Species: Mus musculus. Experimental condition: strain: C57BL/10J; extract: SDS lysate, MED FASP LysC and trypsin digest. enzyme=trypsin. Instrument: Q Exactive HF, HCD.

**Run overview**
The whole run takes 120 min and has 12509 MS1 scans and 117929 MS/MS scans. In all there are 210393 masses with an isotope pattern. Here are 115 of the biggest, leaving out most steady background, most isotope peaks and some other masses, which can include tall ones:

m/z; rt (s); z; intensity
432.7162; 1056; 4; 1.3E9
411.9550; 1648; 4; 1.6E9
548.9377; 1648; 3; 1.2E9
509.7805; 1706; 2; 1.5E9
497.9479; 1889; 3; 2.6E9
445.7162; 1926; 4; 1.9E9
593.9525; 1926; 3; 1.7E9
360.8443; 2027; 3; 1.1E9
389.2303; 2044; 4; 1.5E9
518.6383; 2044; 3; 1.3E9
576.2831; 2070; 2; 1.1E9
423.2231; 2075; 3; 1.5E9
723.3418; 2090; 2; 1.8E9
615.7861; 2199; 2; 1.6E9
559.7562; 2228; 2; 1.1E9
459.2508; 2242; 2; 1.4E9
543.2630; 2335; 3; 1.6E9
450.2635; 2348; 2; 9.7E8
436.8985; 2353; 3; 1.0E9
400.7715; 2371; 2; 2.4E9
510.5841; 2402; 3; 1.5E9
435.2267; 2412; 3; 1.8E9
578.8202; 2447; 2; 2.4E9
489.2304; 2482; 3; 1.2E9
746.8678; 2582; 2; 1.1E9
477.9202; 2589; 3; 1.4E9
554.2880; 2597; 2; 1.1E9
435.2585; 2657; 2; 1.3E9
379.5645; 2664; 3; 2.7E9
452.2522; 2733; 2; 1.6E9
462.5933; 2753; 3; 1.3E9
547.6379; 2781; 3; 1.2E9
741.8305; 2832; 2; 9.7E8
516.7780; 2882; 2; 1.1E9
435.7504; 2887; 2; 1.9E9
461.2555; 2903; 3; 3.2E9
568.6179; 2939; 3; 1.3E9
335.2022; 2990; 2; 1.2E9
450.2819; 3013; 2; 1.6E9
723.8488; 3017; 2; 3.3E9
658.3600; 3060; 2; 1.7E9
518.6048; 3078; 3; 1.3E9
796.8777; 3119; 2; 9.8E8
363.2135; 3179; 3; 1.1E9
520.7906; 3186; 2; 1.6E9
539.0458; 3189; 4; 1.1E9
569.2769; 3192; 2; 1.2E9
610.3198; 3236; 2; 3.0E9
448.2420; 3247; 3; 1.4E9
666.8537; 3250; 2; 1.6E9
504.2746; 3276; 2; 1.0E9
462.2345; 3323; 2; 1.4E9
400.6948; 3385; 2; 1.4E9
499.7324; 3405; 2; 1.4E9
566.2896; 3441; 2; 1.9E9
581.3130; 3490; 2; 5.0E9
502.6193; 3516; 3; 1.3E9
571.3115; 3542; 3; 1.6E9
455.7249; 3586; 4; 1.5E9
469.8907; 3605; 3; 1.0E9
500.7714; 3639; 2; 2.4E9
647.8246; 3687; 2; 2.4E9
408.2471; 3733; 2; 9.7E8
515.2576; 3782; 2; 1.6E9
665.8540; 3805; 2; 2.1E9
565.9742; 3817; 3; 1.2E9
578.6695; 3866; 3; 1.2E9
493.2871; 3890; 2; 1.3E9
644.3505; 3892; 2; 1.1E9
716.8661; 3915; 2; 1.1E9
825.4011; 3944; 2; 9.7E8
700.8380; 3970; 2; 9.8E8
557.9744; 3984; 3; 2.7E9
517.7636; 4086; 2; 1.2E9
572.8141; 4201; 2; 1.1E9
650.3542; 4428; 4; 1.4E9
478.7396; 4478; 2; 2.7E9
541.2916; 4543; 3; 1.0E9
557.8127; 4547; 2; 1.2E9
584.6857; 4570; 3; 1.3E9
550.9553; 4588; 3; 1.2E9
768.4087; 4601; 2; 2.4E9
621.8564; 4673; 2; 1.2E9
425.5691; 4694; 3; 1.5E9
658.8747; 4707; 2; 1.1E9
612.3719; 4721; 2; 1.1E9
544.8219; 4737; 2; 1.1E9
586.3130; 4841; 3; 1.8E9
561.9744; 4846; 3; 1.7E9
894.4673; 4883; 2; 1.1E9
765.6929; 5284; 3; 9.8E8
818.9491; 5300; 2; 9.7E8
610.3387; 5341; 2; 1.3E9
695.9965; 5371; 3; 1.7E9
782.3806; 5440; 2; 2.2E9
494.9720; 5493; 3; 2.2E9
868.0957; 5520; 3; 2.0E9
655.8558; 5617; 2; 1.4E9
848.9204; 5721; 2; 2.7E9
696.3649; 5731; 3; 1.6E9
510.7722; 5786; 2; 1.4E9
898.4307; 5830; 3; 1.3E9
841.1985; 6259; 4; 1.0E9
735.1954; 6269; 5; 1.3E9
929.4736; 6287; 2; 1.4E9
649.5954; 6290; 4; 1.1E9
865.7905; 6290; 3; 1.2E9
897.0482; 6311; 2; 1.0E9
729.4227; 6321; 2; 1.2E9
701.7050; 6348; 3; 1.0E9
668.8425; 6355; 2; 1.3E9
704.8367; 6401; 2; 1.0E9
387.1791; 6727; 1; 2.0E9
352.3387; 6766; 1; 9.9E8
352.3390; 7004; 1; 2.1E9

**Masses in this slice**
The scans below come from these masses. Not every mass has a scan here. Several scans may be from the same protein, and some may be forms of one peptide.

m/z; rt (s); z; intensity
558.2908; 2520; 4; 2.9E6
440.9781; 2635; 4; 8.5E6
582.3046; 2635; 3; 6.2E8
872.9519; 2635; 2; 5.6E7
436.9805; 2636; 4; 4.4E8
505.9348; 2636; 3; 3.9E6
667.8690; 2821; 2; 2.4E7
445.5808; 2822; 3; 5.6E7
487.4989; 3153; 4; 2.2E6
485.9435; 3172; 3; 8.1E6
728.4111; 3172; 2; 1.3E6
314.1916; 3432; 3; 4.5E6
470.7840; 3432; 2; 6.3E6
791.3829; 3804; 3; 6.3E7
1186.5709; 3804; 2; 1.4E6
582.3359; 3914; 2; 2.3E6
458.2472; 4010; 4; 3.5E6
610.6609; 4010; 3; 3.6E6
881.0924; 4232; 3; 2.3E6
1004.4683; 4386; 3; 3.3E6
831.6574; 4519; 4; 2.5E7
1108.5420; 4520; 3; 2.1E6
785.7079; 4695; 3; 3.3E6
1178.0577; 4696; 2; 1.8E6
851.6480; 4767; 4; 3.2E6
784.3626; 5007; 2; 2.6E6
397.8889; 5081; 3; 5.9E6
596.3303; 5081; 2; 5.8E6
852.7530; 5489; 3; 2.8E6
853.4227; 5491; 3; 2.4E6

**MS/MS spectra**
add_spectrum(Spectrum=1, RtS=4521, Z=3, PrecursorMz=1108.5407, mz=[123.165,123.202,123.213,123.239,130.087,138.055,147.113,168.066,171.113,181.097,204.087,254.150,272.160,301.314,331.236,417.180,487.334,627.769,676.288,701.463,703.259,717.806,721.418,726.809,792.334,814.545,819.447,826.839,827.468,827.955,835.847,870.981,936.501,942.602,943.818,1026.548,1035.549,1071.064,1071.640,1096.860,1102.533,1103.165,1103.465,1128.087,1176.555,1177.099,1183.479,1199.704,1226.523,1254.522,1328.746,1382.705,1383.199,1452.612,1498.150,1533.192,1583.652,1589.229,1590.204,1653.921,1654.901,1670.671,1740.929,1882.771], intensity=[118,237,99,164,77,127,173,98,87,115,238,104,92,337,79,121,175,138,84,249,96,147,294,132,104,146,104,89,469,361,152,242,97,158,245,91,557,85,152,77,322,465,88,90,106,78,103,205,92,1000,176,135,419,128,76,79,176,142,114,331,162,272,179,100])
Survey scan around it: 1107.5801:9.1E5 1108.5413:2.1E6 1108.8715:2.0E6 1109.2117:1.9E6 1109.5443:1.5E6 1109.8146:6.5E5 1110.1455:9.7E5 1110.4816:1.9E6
Best candidate: YSEDSRETTGGAPTMSPDLEQEQLTIRAIK (0.99)
Protein: Reticulon-3 (Rtn3, Q9ES97)
Identified fragments:
130.087: y1-NH3
147.113: y1
331.236: y3
417.180: int(PTMS)
487.334: y4
627.769: b12++
676.288: b13++
701.463: y6
717.806: b14-H2O++
721.418: y12++
726.809: b14++
792.334: b15++
814.545: y7
826.839: b16-H2O++
827.468: y14++
835.847: b16++
870.981: y15++
936.501: y16++
942.602: y8
1026.548: y18-H2O++
1035.549: y18++
1071.064: y19++
1071.640: y9
1102.533: precursor-H2O+++
1128.087: y21++
1183.479: b11
1199.704: y10
1226.523: a12
1254.522: b12
1328.746: y11
1452.612: b14
1583.652: b15
1589.229: b29++
1653.921: y14
1670.671: b16
1740.929: y15
1882.771: b18

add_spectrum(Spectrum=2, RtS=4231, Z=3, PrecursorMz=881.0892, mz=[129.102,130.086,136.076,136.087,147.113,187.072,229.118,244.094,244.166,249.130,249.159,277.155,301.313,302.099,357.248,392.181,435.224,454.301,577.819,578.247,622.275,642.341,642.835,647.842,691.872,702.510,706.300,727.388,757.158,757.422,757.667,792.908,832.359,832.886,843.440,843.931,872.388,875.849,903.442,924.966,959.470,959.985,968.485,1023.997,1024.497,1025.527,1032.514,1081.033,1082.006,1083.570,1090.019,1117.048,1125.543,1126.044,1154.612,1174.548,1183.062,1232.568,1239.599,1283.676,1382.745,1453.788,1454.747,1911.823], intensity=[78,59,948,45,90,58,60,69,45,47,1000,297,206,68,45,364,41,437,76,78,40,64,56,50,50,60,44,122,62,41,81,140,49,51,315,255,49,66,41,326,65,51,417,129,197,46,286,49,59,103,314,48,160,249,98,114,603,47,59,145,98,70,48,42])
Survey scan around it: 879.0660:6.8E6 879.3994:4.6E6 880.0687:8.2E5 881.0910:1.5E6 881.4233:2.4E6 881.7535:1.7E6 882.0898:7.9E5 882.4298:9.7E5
Best candidate: YLDADQSYTMAVEAGQSRSNPPLK (0.99)
Protein: Regulator of MON1-CCZ1 complex (Rmc1, Q8VC42)
Identified fragments:
129.102: y1-H2O
130.086: y1-NH3
136.076: imm Y
147.113: y1
187.072: int(DA)
229.118: int(LD)
244.094: int(DQ)
249.159: a2
277.155: b2
302.099: int(DAD)
357.248: y3
392.181: b3
454.301: y4
577.819: y11++
578.247: b5
642.341: y12++
691.872: y13++
706.300: b6
727.388: y14++
792.908: y15++
843.440: y16++
924.966: y17++
959.470: y18-H2O++
959.985: y18-NH3++
968.485: y18++
1023.997: y19-NH3++
1024.497: y19-NH3++ iso1
1032.514: y19++
1081.033: y20-H2O++
1083.570: y10
1090.019: y20++
1117.048: y21-NH3++
1125.543: y21++
1126.044: y21++ iso1
1154.612: y11
1174.548: y22-NH3++
1183.062: y22++
1239.599: y23++
1283.676: y12
1382.745: y13
1453.788: y14

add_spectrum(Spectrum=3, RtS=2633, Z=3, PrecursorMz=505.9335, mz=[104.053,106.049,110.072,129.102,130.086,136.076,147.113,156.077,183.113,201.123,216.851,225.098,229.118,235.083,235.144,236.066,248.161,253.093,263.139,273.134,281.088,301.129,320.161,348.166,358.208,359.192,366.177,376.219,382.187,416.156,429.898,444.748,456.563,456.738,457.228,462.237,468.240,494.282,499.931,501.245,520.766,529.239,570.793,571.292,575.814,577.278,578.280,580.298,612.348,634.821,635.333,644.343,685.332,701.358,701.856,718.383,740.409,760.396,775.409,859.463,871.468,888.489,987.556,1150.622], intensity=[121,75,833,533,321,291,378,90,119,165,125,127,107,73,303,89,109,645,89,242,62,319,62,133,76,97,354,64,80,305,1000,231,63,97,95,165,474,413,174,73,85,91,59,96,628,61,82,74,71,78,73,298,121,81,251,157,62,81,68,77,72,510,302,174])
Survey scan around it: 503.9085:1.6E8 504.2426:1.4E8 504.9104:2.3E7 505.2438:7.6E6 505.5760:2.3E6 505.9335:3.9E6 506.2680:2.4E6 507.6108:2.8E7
Best candidate: IDHYVGIARDQTK (0.99)
Protein: Reticulon-3 (Rtn3, Q9ES97)
Identified fragments:
110.072: imm H
129.102: y1-H2O
130.086: y1-NH3
136.076: imm Y
147.113: y1
201.123: a2
225.098: int(DH-CO)
229.118: b2
235.144: int(YV-CO)
248.161: y2
253.093: int(DH)
263.139: int(YV)
273.134: int(HY-CO)
301.129: int(HY)
320.161: int(YVG)
348.166: b3-H2O
358.208: y3-H2O
359.192: y3-NH3
366.177: b3
376.219: y3
416.156: int(DHY)
429.898: y11+++
444.748: y8++
468.240: y12+++
494.282: y9++
499.931: precursor-H2O+++
501.245: a4
529.239: b4
570.793: b10++
575.814: y10++
634.821: b11++
635.333: y11-H2O++
644.343: y11++
685.332: b6
701.358: y6-NH3
701.856: y12++
718.383: y6
871.468: y8-NH3
888.489: y8
987.556: y9
1150.622: y10

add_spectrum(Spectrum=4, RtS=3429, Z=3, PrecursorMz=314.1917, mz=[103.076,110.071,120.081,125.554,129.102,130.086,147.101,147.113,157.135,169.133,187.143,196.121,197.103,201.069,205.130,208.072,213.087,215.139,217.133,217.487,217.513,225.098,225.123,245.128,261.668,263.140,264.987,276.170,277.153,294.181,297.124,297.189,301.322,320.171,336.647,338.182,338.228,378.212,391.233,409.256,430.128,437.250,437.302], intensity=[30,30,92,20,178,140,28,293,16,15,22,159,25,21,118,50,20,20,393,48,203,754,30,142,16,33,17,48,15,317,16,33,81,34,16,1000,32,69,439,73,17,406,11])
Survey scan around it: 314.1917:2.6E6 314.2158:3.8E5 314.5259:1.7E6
Best candidate: SHIVIPFK (0.99)
Protein: Amyloid beta precursor like protein 2 (Aplp2, Q06335)
Identified fragments:
110.071: imm H
120.081: imm F
129.102: y1-H2O
130.086: y1-NH3
147.113: y1
196.121: y3++
197.103: a2
217.133: int(PF-CO)
225.098: b2
245.128: int(PF)
276.170: y2-H2O
277.153: y2-NH3
294.181: y2
320.171: b3-H2O
338.182: b3
391.233: y3
409.256: a4
437.250: b4

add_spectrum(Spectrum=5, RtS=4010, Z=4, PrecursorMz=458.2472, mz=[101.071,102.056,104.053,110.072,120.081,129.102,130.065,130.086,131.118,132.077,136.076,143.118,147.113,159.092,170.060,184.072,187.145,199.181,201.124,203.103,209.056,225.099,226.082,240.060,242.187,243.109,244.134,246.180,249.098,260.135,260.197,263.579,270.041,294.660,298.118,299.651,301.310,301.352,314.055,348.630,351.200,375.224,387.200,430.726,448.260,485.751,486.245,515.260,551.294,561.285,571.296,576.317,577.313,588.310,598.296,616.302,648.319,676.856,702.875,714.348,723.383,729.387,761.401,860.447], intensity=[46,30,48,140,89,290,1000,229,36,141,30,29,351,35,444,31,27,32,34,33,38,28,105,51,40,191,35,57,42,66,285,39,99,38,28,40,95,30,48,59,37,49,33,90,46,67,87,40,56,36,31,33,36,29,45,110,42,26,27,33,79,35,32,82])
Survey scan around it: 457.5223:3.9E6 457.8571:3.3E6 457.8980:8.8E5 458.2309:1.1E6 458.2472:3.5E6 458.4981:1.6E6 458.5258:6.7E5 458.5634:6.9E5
Best candidate: TERQTLIQHFQAMVK (0.99)
Protein: Amyloid beta precursor like protein 2 (Aplp2, Q06335)
Identified fragments:
101.071: imm Q
102.056: imm E
104.053: imm M
110.072: imm H
120.081: imm F
129.102: y1-H2O
130.086: y1-NH3
147.113: y1
203.103: a2
246.180: y2
299.651: b5-H2O++
387.200: b3
430.726: y7++
448.260: y4
486.245: y8-NH3++
515.260: b4
551.294: y9++
576.317: y5
588.310: a5
598.296: b5-H2O
616.302: b5
723.383: y6
729.387: b6
860.447: y7

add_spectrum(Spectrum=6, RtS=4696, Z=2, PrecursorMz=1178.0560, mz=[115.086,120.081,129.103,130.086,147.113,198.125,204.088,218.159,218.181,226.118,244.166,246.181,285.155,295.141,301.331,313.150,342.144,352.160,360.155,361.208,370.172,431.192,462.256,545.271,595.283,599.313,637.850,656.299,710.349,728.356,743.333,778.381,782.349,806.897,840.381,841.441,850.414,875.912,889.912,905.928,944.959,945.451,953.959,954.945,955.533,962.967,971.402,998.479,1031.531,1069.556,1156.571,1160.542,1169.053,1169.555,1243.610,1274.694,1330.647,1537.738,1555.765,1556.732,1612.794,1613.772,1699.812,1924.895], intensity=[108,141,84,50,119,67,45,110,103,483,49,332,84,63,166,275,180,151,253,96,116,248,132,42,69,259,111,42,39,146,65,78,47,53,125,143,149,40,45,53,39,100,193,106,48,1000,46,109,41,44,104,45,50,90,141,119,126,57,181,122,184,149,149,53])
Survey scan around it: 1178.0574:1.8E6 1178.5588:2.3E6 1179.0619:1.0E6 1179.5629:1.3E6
Best candidate: (-17.03)-QTFAPQSGPQSSSDILEHTDVK (0.99)
Protein: Reticulon-3 (Rtn3, Q9ES97)
Identified fragments:
120.081: imm F
129.103: y1-H2O
130.086: y1-NH3
147.113: y1
198.125: int(PQ-CO)
226.118: int(PQ)
246.181: y2
295.141: int(PQS-H2O)
313.150: int(PQS)
342.144: b3-H2O
360.155: b3
361.208: y3
370.172: int(PQSG)
431.192: b4
462.256: y4
595.283: int(PQSGPQ)
599.313: y5
656.299: b6
710.349: y6-H2O
728.356: y6
743.333: b7
778.381: y14++
782.349: b8-H2O
806.897: y15++
841.441: y7
850.414: y16++
905.928: y17-NH3++
953.959: y18-H2O++
962.967: y18++
998.479: y19++
1069.556: y9
1156.571: y10
1169.053: precursor-H2O++
1169.555: precursor-NH3++
1243.610: y11
1330.647: y12
1537.738: y14-H2O
1555.765: y14
1612.794: y15
1699.812: y16
1924.895: y18

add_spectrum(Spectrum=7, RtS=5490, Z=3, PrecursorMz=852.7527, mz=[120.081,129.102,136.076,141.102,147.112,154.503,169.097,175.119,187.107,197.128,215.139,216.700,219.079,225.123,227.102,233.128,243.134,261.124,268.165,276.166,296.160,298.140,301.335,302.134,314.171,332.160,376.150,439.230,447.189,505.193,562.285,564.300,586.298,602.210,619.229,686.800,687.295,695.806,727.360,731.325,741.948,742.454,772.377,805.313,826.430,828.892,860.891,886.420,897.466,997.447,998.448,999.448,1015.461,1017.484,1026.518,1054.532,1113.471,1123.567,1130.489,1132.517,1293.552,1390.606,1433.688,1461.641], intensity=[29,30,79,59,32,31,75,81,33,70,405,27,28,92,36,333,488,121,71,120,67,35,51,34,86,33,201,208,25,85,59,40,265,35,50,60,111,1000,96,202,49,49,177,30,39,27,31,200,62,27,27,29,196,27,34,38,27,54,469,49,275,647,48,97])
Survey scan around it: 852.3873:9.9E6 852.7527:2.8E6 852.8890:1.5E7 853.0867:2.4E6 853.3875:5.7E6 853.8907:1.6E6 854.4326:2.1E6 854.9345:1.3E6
Best candidate: VSDFGLSRVIEDDPEAVYTTTGGK (0.90)
Protein: Ephrin type-A receptor 7 (Epha7, Q61772)
Identified fragments:
120.081: imm F
129.102: y1-H2O
136.076: imm Y
147.112: y1
169.097: b2-H2O
187.107: b2
302.134: b3
562.285: y11++
564.300: y6
727.360: y7
826.430: y8
897.466: y9
1026.518: y10
1054.532: y20++
1123.567: y11
1433.688: b13
Probably mixed in: ELAPYDENWFYTR (2+), giving y1 175.119, b2 243.134, y2 276.166, b3 314.171, y3 439.230, y4 586.298, y5 772.377, y6 886.420, y7 1015.461, y8 1130.489, y9 1293.552, y10 1390.606, y11 1461.641

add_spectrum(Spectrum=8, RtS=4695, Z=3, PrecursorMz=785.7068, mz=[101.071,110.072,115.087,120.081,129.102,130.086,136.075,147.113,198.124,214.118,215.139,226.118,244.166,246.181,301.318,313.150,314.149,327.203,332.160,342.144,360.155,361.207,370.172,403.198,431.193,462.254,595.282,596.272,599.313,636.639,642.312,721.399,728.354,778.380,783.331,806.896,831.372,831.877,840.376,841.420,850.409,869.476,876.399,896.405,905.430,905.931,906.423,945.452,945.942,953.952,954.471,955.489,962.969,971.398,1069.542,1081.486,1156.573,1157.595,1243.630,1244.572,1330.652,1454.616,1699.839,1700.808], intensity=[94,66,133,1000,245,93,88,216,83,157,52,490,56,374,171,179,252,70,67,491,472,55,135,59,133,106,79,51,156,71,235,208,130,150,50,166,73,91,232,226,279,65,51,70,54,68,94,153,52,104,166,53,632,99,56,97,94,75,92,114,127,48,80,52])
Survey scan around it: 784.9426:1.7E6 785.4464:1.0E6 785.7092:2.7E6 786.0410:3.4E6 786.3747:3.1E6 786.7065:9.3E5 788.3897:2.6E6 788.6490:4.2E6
Same neutral mass as scan 6, at another charge and at about the same time. Recurring here: that scan's y10, y11, y12, y14++, y15++, y16, y16++ and y18++.
Best candidate: (-17.03)-QTFAPQSGPQSSSDILEHTDVK (0.99)
Protein: Reticulon-3 (Rtn3, Q9ES97)
Identified fragments:
101.071: imm Q
110.072: imm H
120.081: imm F
129.102: y1-H2O
130.086: y1-NH3
147.113: y1
198.124: int(PQ-CO)
226.118: int(PQ)
246.181: y2
313.150: int(PQS)
332.160: a3
342.144: b3-H2O
360.155: b3
361.207: y3
370.172: int(PQSG)
403.198: a4
431.193: b4
462.254: y4
595.282: int(PQSGPQ)
599.313: y5
728.354: y6
778.380: y14++
783.331: b8-NH3
806.896: y15++
841.420: y16-H2O++
850.409: y16++
905.430: y17-H2O++
905.931: y17-NH3++
953.952: y18-H2O++
954.471: y18-NH3++
962.969: y18++
1069.542: y9
1156.573: y10
1243.630: y11
1330.652: y12
1699.839: y16

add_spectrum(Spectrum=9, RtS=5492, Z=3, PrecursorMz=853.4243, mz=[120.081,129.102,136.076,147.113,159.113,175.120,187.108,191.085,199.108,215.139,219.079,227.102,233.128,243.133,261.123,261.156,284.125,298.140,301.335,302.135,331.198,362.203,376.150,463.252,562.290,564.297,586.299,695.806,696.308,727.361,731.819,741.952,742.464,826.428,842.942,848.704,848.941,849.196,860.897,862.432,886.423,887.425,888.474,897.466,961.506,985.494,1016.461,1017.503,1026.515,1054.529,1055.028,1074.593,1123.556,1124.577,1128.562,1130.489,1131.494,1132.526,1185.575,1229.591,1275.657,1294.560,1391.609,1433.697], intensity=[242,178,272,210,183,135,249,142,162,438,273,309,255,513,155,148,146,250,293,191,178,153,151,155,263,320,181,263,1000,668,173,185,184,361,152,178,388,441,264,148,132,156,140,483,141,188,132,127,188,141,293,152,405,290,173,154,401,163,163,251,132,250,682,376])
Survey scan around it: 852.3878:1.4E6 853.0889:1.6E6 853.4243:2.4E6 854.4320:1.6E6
Best candidate: VSDFGLSRVIEDDPEAVYTTTGGK as its M+2 isotope (0.99)
Protein: Ephrin type-A receptor 7 (Epha7, Q61772)
Identified fragments:
120.081: imm F
129.102: y1-H2O
136.076: imm Y
147.113: y1
159.113: a2
187.108: b2
261.156: y3
284.125: b3-H2O
298.140: int(PEA)
302.135: b3
362.203: y4
463.252: y5
562.290: y11++
564.297: y6
727.361: y7
826.428: y8
862.432: b8
897.466: y9
961.506: b9
1017.503: y19-NH3++
1026.515: y10
1054.529: y20++
1055.028: y20++ iso1
1074.593: b10
1123.556: y11
1185.575: y22++
1433.697: b13

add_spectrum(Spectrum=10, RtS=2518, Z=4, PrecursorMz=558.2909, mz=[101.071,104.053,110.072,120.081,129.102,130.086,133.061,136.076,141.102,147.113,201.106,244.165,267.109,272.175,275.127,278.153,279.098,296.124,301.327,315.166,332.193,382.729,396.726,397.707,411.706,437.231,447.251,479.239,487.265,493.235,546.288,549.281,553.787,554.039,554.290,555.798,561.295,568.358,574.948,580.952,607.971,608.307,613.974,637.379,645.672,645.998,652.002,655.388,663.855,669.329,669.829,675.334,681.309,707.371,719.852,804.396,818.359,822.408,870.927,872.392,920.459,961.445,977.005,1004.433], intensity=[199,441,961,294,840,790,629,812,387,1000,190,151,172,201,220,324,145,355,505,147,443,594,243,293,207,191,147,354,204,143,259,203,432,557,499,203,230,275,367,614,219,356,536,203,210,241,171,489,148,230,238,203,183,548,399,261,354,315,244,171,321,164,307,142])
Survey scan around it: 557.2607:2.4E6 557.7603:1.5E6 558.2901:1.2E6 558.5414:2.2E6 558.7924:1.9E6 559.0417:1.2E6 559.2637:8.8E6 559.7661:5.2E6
Best candidate: IRQGLSHTTDMQTRDVLMK (0.99)
Protein: Phospholipid-transporting ATPase IB (Atp8a2, P98200)
Identified fragments:
101.071: imm Q
104.053: imm M
110.072: imm H
129.102: y1-H2O
130.086: y1-NH3
147.113: y1
278.153: y2
396.726: b7++
447.251: b8++
487.265: y8-NH3++
546.288: b10-H2O++
553.787: precursor-H2O++++
554.039: precursor-NH3++++
554.290: precursor-NH3++++ iso1
561.295: y9++
568.358: b5
580.952: b15+++
613.974: b16+++
637.379: b6-H2O
655.388: b6
669.329: y11++
669.829: y11++ iso1
719.852: y12++
870.927: b15++
920.459: b16++
977.005: b17++

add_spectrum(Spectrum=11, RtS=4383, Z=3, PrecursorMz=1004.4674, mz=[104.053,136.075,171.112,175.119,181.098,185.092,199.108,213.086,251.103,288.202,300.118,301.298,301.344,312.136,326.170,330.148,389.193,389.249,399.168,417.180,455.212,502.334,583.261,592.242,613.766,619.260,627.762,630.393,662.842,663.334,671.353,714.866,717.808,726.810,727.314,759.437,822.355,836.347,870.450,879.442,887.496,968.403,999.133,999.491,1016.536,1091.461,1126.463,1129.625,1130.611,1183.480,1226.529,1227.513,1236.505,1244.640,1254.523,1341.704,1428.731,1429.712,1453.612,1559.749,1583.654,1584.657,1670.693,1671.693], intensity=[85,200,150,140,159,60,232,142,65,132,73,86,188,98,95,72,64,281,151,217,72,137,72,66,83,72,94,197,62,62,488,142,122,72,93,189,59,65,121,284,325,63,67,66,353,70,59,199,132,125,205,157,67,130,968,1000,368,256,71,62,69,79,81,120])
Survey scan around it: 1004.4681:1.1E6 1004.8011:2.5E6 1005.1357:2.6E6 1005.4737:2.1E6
Compared with scan 1, this peptide measures about 312.22 Da lighter. The peaks in common include scan 1's b11, b12, b12++, b14++, b15 and b16. Shifted by that mass: that scan's y4 to 175.119 (y1 here), y6 to 389.249 (y3 here), y7 to 502.334 (y4 here), y8 to 630.393 (y5 here), y9 to 759.437 (y6 here).
Best candidate: YSEDSRETTGGAPTMSPDLEQEQLTIR (0.99)
Protein: Reticulon-3 (Rtn3, Q9ES97)
Identified fragments:
104.053: imm M
136.075: imm Y
171.112: int(PT-CO)
175.119: y1
181.098: int(PT-H2O)
185.092: int(SP)
199.108: int(PT)
213.086: int(PD)
251.103: b2
288.202: y2
300.118: int(SPD)
312.136: int(PTM-H2O)
326.170: int(PDL)
330.148: int(PTM)
389.249: y3
417.180: int(PTMS)
455.212: int(PDLE)
502.334: y4
592.242: b11++
619.260: b12-NH3++
627.762: b12++
630.393: y5
662.842: y11-NH3++
671.353: y11++
714.866: y12++
717.808: b14-H2O++
726.810: b14++
727.314: b14++ iso1
759.437: y6
870.450: y15-H2O++
879.442: y15++
887.496: y7
968.403: b8
999.491: y8-NH3
1016.536: y8
1126.463: b10
1129.625: y9
1183.480: b11
1226.529: a12
1236.505: b12-H2O
1244.640: y10
1254.523: b12
1341.704: y11
1428.731: y12
1559.749: y13
1583.654: b15
1584.657: b15 iso1
1670.693: b16
1671.693: b16 iso1

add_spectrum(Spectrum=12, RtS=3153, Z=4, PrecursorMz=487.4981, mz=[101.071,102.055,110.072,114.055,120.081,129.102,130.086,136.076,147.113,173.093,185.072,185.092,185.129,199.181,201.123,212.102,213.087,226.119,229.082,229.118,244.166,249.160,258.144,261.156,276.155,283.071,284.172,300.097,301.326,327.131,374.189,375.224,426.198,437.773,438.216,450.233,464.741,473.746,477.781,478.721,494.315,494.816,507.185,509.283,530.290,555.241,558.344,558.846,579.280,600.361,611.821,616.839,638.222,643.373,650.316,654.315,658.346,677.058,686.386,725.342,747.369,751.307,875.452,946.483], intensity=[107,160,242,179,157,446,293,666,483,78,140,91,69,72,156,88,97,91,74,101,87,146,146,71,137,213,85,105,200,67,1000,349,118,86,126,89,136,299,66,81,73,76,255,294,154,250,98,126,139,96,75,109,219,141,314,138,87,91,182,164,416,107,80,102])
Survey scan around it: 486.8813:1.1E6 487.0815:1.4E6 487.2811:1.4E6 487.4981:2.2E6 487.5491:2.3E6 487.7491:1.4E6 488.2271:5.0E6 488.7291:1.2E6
Best candidate: DPNVEVAYIATQHPQHK (0.99)
Protein: Trans-1,2-dihydrobenzene-1,2-diol dehydrogenase (Dhdh, Q9DBB8)
Identified fragments:
101.071: imm Q
102.055: imm E
110.072: imm H
129.102: y1-H2O
130.086: y1-NH3
136.076: imm Y
147.113: y1
185.092: a2
213.087: b2
284.172: y2
327.131: b3
426.198: b4
464.741: y8-H2O++
473.746: y8++
509.283: y4
530.290: y9++
555.241: b5
611.821: y10++
654.315: b6
725.342: b7
875.452: y7
946.483: y8

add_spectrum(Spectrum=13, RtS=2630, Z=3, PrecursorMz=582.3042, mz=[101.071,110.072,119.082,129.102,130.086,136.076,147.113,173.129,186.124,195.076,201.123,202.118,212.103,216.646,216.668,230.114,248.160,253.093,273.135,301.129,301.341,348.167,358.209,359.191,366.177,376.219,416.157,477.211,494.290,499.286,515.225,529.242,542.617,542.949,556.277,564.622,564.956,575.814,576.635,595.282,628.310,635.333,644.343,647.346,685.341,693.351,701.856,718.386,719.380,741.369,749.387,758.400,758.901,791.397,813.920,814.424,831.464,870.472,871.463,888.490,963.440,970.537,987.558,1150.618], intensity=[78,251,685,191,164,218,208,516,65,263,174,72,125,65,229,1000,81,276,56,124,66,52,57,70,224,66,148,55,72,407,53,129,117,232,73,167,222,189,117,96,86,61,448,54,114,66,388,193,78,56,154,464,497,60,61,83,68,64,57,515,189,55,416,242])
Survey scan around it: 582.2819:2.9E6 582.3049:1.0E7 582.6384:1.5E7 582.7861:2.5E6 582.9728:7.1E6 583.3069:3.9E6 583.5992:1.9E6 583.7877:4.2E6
Compared with scan 3, the neutral mass is about 229.11 Da heavier. The two peak together, so the shorter may have broken off the longer in the ion source. Shared peaks include scan 3's y3, y6, y8, y9, y10, y10++, y11++ and y12++. Moved by the same mass, divided by the ion's charge: scan 3's b3 to 595.282 (b5 here), b10++ to 685.341 (b12++ here).
Best candidate: TQIDHYVGIARDQTK (0.99)
Protein: Reticulon-3 (Rtn3, Q9ES97)
Identified fragments:
101.071: imm Q
110.072: imm H
129.102: y1-H2O
130.086: y1-NH3
136.076: imm Y
147.113: y1
202.118: a2
212.103: b2-H2O
230.114: b2
248.160: y2
253.093: int(DH)
273.135: int(HY-CO)
301.129: int(HY)
358.209: y3-H2O
359.191: y3-NH3
366.177: int(IDH)
376.219: y3
416.157: int(DHY)
515.225: int(DHYV)
529.242: int(IDHY)
575.814: y10++
595.282: b5
635.333: y11-H2O++
644.343: y11++
647.346: y5
685.341: b12++
701.856: y12++
718.386: y6
758.400: y13++
758.901: y13++ iso1
813.920: y14-NH3++
814.424: y14-NH3++ iso1
831.464: y7
870.472: y8-H2O
871.463: y8-NH3
888.490: y8
970.537: y9-NH3
987.558: y9
1150.618: y10

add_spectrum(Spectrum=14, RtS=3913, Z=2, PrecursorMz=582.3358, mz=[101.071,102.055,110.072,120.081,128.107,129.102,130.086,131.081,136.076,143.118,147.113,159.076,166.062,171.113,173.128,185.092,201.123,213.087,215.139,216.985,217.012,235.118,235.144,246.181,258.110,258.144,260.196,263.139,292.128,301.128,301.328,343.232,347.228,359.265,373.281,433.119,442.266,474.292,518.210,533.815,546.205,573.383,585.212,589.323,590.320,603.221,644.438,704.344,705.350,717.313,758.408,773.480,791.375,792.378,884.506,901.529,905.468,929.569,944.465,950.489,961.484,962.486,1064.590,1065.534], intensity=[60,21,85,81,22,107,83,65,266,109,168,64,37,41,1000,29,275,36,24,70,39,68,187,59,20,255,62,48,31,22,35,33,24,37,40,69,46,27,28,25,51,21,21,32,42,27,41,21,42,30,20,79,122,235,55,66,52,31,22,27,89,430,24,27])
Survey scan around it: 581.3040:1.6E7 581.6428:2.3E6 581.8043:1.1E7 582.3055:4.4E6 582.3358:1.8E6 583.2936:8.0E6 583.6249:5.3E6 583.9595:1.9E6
Best candidate: VYQEASIILK (0.99)
Protein: Phospholipid-transporting ATPase IB (Atp8a2, P98200)
Identified fragments:
101.071: imm Q
102.055: imm E
129.102: y1-H2O
130.086: y1-NH3
136.076: imm Y
147.113: y1
235.144: a2
260.196: y2
263.139: b2
373.281: y3
442.266: y8-H2O++
644.438: y6
773.480: y7
884.506: y8-NH3
901.529: y8
1064.590: y9

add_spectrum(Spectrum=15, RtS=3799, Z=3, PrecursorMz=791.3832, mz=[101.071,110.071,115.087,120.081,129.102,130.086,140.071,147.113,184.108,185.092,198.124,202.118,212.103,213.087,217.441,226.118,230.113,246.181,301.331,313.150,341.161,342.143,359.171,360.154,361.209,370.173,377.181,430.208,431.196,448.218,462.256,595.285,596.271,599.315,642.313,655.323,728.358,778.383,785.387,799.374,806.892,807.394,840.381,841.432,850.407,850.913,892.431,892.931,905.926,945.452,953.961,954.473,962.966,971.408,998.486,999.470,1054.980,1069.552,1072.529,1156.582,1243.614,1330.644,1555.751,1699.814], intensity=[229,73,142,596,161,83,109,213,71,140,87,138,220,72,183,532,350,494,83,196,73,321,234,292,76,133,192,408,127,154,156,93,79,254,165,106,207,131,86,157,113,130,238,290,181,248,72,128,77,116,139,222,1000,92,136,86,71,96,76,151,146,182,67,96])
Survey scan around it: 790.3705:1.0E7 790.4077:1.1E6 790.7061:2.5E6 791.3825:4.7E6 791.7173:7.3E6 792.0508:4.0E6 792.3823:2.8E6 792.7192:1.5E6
Compared with scan 8, the neutral mass is about 17.03 Da heavier. Shared peaks include scan 8's y10, y11, y12, y14++, y15++, y16, y16++ and y18++. Moved by the same mass: that scan's b3 to 377.181, b4 to 448.218.
Best candidate: QTFAPQSGPQSSSDILEHTDVK (0.99)
Protein: Reticulon-3 (Rtn3, Q9ES97)
Identified fragments:
101.071: a1
110.071: imm H
120.081: imm F
129.102: y1-H2O
130.086: y1-NH3
147.113: y1
198.124: int(PQ-CO)
202.118: a2
212.103: b2-H2O
213.087: b2-NH3
226.118: int(PQ)
230.113: b2
246.181: y2
313.150: int(PQS)
359.171: b3-H2O
360.154: b3-NH3
361.209: y3
370.173: int(PQSG)
377.181: b3
430.208: b4-H2O
431.196: b4-NH3
448.218: b4
462.256: y4
595.285: int(PQSGPQ)
599.315: y5
655.323: b6-H2O
728.358: y6
778.383: y14++
785.387: precursor-H2O+++
799.374: b8-H2O
806.892: y15++
807.394: y15++ iso1
841.432: y7
850.407: y16++
850.913: y16++ iso1
905.926: y17-NH3++
953.961: y18-H2O++
962.966: y18++
998.486: y19++
1054.980: b20-H2O++
1069.552: y9
1156.582: y10
1243.614: y11
1330.644: y12
1555.751: y14
1699.814: y16

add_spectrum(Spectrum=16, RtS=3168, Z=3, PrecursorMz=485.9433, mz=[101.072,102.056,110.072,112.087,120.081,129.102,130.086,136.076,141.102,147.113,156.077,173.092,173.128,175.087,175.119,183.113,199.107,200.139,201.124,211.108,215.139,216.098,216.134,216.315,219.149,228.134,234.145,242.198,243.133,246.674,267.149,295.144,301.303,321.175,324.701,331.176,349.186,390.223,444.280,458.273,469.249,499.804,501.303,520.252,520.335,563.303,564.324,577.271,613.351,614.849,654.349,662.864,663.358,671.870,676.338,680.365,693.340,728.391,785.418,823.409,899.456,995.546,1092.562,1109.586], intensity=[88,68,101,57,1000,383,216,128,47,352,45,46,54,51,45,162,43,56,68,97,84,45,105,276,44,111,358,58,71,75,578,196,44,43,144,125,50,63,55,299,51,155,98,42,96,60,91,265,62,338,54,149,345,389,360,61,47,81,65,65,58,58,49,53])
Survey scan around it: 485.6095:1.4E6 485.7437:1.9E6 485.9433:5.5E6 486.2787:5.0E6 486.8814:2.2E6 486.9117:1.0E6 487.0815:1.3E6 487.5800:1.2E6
Best candidate: LNTEVREIGPLSK (0.99)
Protein: Ephrin type-A receptor 7 (Epha7, Q61772)
Identified fragments:
102.056: imm E
112.087: imm R-NH3
129.102: y1-H2O
130.086: y1-NH3
147.113: y1
200.139: a2
211.108: b2-NH3
216.134: y2-H2O
228.134: b2
234.145: y2
444.280: y4
499.804: y9++
501.303: y5
564.324: y10++
614.849: y11++
662.864: y12-H2O++
663.358: y12-NH3++
671.870: y12++
1092.562: b10-NH3
1109.586: b10

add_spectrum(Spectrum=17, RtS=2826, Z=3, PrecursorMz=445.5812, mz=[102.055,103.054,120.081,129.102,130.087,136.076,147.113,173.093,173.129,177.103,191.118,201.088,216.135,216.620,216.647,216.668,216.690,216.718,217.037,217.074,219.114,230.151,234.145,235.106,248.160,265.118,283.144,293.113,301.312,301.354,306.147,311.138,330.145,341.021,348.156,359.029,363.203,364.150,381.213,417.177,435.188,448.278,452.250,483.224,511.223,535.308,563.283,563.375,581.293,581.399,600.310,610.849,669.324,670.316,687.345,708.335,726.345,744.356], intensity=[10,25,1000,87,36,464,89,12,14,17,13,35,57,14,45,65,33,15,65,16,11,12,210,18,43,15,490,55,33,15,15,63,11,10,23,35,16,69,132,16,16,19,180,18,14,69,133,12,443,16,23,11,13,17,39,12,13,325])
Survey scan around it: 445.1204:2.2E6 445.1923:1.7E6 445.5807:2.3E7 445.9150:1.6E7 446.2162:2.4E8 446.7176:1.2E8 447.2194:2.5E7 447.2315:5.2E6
Best candidate: NTRIDSISSLTK (0.90)
Protein: Reticulon-3 (Rtn3, Q9ES97)
Identified fragments:
129.102: y1-H2O
130.087: y1-NH3
147.113: y1
230.151: y2-H2O
248.160: y2
448.278: y4
535.308: y5
600.310: b5
610.849: y11++
670.316: b6-NH3
687.345: b6
Probably mixed in: FYEAFSK (2+), giving y2 234.145, b2 311.138, y3 381.213, y4 452.250, b4 511.223, y5 581.293, y6 744.356

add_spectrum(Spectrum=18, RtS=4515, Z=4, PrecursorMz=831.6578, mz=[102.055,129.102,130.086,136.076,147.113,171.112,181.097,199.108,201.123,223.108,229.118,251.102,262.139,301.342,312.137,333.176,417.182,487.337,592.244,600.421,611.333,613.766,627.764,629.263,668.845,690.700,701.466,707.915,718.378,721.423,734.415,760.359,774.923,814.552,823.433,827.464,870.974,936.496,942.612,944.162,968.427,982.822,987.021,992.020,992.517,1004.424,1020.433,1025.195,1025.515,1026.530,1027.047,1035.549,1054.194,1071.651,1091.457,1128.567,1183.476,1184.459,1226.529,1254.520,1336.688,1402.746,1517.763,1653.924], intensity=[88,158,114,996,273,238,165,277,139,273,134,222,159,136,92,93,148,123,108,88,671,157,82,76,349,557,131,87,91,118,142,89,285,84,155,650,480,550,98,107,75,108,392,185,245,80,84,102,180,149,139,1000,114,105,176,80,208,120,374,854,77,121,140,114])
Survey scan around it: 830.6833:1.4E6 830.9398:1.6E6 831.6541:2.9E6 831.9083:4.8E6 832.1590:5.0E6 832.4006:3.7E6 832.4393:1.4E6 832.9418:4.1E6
The same neutral mass as scan 1, at another charge and at about the same time. Recurring here: that scan's y8, y9, y12++, y14, y14++, y15++, y16++ and y18++.
Best candidate: YSEDSRETTGGAPTMSPDLEQEQLTIRAIK (0.99)
Protein: Reticulon-3 (Rtn3, Q9ES97)
Identified fragments:
102.055: imm E
129.102: y1-H2O
130.086: y1-NH3
136.076: imm Y
147.113: y1
171.112: int(PT-CO)
181.097: int(PT-H2O)
199.108: int(PT)
201.123: int(DL-CO)
223.108: a2
229.118: int(DL)
251.102: b2
417.182: int(PTMS)
487.337: y4
592.244: b11++
600.421: y5
627.764: b12++
629.263: int(PTMSPD)
690.700: y18+++
701.466: y6
721.423: y12++
814.552: y7
827.464: y14++
870.974: y15++
936.496: y16++
942.612: y8
987.021: y17++
1026.530: y18-H2O++
1027.047: y18-NH3++
1035.549: y18++
1054.194: y29+++
1071.651: y9
1183.476: b11
1226.529: a12
1254.520: b12
1653.924: y14

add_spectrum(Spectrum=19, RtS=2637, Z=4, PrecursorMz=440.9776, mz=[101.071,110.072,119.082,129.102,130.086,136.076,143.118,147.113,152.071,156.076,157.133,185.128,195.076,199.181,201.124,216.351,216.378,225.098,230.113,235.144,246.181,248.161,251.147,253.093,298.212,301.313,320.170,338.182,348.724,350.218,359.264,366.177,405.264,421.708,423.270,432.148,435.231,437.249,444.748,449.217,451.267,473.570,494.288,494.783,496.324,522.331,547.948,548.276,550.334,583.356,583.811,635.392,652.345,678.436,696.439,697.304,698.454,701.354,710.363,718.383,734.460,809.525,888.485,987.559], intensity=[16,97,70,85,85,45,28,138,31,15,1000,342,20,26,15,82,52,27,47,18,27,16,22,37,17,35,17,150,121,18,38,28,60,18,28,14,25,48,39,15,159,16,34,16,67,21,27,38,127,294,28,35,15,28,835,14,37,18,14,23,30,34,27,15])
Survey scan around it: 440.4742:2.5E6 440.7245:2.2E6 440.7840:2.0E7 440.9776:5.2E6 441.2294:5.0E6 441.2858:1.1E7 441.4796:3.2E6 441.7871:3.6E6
Best candidate: TQIDH(+15.99)YVGIARDQTK (0.30)
Protein: Reticulon-3 (Rtn3, Q9ES97), if the peptide is right
Identified fragments:
101.071: imm Q
110.072: imm H
129.102: y1-H2O
130.086: y1-NH3
136.076: imm Y
147.113: y1
230.113: b2
248.161: y2
435.231: y11+++
444.748: y8++
473.570: y12+++
494.288: y9++
652.345: y11++
701.354: y6-NH3
718.383: y6
888.485: y8
987.559: y9

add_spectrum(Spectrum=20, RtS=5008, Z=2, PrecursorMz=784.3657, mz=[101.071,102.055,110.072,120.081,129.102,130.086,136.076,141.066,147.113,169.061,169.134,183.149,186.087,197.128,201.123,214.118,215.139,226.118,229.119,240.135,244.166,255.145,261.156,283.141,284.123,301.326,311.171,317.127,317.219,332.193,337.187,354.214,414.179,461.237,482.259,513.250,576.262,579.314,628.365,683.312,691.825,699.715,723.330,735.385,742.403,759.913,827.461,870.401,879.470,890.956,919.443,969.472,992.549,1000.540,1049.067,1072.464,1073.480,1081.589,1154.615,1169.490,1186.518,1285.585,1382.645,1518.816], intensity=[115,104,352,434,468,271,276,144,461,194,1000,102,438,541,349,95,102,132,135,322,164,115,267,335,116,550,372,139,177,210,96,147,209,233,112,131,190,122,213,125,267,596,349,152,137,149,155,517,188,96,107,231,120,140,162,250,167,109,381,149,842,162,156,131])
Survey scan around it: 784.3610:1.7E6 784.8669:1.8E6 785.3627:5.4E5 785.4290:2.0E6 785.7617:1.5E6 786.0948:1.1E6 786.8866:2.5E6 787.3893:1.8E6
Best candidate: ANPVNCVFFDEANK (0.99)
Protein: Regulator of MON1-CCZ1 complex (Rmc1, Q8VC42)
Identified fragments:
102.055: imm E
120.081: imm F
129.102: y1-H2O
130.086: y1-NH3
147.113: y1
169.061: b2-NH3
186.087: b2
255.145: a3
261.156: y2
283.141: b3
311.171: int(NPV)
317.127: int(VNC)
332.193: y3
414.179: int(PVNC)
461.237: y4
513.250: int(PVNCV)
576.262: y5
683.312: y12-NH3++
691.825: y12++
723.330: y6
870.401: y7
969.472: y8
1169.490: y10-NH3
1186.518: y10
1285.585: y11
1382.645: y12

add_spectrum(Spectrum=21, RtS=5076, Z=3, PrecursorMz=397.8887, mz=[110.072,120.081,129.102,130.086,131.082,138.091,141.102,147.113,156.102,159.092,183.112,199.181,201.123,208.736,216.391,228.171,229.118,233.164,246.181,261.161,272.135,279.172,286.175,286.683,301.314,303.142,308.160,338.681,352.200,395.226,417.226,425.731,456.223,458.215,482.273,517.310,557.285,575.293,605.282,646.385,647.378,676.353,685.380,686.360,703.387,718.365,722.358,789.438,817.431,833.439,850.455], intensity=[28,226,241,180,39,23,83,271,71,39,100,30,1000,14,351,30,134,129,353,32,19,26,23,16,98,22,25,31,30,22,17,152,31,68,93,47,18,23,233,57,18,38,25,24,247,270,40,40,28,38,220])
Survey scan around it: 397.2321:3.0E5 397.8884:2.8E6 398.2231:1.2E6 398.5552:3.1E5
Best candidate: DLIFWRDVK (0.99)
Protein: Reticulon-3 (Rtn3, Q9ES97)
Identified fragments:
120.081: imm F
129.102: y1-H2O
130.086: y1-NH3
147.113: y1
159.092: imm W
201.123: a2
228.171: y2-H2O
229.118: b2
233.164: int(IF-CO)
246.181: y2
261.161: int(IF)
272.135: int(RD)
352.200: y5++
425.731: y6++
458.215: int(WRD)
482.273: y7++
517.310: y4
557.285: int(WRDV)
605.282: int(FWRD)
685.380: y5-H2O
686.360: y5-NH3
703.387: y5
850.455: y6

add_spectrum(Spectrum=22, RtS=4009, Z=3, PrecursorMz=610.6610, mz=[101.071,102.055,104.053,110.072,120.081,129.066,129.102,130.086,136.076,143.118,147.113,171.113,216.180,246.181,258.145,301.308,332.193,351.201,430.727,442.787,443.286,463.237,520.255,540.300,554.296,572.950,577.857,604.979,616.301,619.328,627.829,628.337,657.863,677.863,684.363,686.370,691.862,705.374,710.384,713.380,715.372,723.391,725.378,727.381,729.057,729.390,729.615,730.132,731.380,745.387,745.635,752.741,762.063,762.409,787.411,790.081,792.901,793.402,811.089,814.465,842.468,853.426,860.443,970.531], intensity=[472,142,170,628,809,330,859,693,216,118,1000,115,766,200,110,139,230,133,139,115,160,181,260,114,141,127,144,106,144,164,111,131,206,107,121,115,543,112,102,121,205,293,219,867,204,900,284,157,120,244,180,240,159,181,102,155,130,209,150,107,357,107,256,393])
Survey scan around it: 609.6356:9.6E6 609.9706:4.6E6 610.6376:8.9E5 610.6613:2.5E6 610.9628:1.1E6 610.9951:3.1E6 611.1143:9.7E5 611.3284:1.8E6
The same neutral mass as scan 5, at another charge and at about the same time. Shared peaks include that scan's b5, b6, y1, y2, y6, y7 and y7++.
Best candidate: TERQTLIQHFQAMVK (0.99)
Protein: Amyloid beta precursor like protein 2 (Aplp2, Q06335)
Identified fragments:
101.071: imm Q
102.055: imm E
104.053: imm M
110.072: imm H
120.081: imm F
129.102: y1-H2O
130.086: y1-NH3
147.113: y1
246.181: y2
430.727: y7++
554.296: b9++
604.979: precursor-NH3+++
616.301: b5
627.829: b10++
691.862: b11++
713.380: y12-H2O++
723.391: y6
727.381: b12++
729.390: b6
792.901: b13++
793.402: b13++ iso1
842.468: b7
860.443: y7
970.531: b8

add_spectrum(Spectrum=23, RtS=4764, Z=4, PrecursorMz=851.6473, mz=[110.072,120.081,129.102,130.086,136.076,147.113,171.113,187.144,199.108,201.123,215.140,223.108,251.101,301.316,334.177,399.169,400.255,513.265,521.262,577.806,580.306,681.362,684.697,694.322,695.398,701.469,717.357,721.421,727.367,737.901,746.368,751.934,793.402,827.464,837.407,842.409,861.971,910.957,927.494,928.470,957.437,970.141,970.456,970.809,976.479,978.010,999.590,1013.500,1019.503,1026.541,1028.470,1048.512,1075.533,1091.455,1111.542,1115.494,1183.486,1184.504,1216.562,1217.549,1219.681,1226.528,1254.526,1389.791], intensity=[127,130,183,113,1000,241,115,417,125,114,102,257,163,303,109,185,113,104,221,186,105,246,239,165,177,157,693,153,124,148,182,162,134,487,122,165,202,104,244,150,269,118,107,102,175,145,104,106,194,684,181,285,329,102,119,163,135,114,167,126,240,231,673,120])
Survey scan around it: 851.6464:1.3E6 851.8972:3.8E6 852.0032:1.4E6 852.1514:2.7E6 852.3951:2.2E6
Relative to scan 18, the neutral mass is about 79.96 Da heavier. The peaks in common include that scan's b2, b11, b12, y1, y6, y12++ and y14++. Shifted by that mass, divided by the ion's charge: scan 18's y15++ to 910.957, y16++ to 976.479, y18++ to 1075.533, y18+++ to 717.357.
Best candidate: YSEDSRETTGGAPTMS(+79.97)PDLEQEQLTIRAIK (0.90)
Protein: Reticulon-3 (Rtn3, Q9ES97)
Identified fragments:
129.102: y1-H2O
130.086: y1-NH3
136.076: imm Y
147.113: y1
171.113: int(PT-CO)
187.144: int(LT-CO)
199.108: int(PT)
215.140: int(LT)
223.108: a2
251.101: b2
701.469: y6
717.357: y18+++
721.421: y12++
827.464: y14++
861.971: y15-H3PO4++
910.957: y15++
927.494: y16-H3PO4++
976.479: y16++
978.010: y17-H3PO4++
1026.541: y18-H3PO4++
1075.533: y18++
1183.486: b11
1226.528: a12
1254.526: b12

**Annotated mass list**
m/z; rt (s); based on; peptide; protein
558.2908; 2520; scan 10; IRQGLSHTTDMQTRDVLMK; Atp8a2
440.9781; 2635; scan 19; TQIDH(+15.99)YVGIARDQTK (only a guess); Rtn3, if the peptide is right
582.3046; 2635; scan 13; TQIDHYVGIARDQTK; Rtn3
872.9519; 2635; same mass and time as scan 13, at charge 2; TQIDHYVGIARDQTK; Rtn3
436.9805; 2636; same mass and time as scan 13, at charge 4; TQIDHYVGIARDQTK; Rtn3
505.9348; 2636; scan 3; IDHYVGIARDQTK; Rtn3
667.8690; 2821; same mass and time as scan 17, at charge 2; NTRIDSISSLTK; Rtn3
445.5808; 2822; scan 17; NTRIDSISSLTK; Rtn3
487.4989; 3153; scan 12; DPNVEVAYIATQHPQHK; Dhdh
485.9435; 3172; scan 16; LNTEVREIGPLSK; Epha7
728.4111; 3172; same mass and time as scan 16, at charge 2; LNTEVREIGPLSK; Epha7
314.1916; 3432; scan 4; SHIVIPFK; Aplp2
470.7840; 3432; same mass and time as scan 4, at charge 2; SHIVIPFK; Aplp2
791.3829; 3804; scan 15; QTFAPQSGPQSSSDILEHTDVK; Rtn3
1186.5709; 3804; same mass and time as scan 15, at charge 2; QTFAPQSGPQSSSDILEHTDVK; Rtn3
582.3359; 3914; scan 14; VYQEASIILK; Atp8a2
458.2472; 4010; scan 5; TERQTLIQHFQAMVK; Aplp2
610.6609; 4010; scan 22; TERQTLIQHFQAMVK; Aplp2
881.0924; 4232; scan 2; YLDADQSYTMAVEAGQSRSNPPLK; Rmc1
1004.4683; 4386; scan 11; YSEDSRETTGGAPTMSPDLEQEQLTIR; Rtn3
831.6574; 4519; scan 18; YSEDSRETTGGAPTMSPDLEQEQLTIRAIK; Rtn3
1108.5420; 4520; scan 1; YSEDSRETTGGAPTMSPDLEQEQLTIRAIK; Rtn3
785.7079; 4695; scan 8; (-17.03)-QTFAPQSGPQSSSDILEHTDVK; Rtn3
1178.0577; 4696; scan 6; (-17.03)-QTFAPQSGPQSSSDILEHTDVK; Rtn3
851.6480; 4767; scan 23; YSEDSRETTGGAPTMS(+79.97)PDLEQEQLTIRAIK; Rtn3
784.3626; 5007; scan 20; ANPVNCVFFDEANK; Rmc1
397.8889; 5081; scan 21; DLIFWRDVK; Rtn3
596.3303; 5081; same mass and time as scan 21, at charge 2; DLIFWRDVK; Rtn3
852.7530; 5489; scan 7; VSDFGLSRVIEDDPEAVYTTTGGK; Epha7
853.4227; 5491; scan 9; VSDFGLSRVIEDDPEAVYTTTGGK as its M+2 isotope; Epha7

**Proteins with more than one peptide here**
- Scans 1, 3, 6, 8, 11, 13, 15, 17, 18, 21 and 23: 7 peptides of Reticulon-3 (Rtn3, Q9ES97). These scans cover residues 658-687, 710-731, 747-758, 778-786 and 931-945 of its 964 residues. Scan 19 may belong here too.
- Scans 2 and 20: 2 peptides of Regulator of MON1-CCZ1 complex (Rmc1, Q8VC42). These scans cover residues 20-33 and 423-446 of its 657 residues.
- Scans 4, 5 and 22: 2 peptides of Amyloid beta precursor like protein 2 (Aplp2, Q06335). These scans cover residues 125-132 and 369-383 of its 707 residues.
- Scans 7, 9 and 16: 2 peptides of Ephrin type-A receptor 7 (Epha7, Q61772). These scans cover residues 167-179 and 774-797 of its 998 residues.
- Scans 10 and 14: 2 peptides of Phospholipid-transporting ATPase IB (Atp8a2, P98200). These scans cover residues 175-193 and 605-614 of its 1148 residues.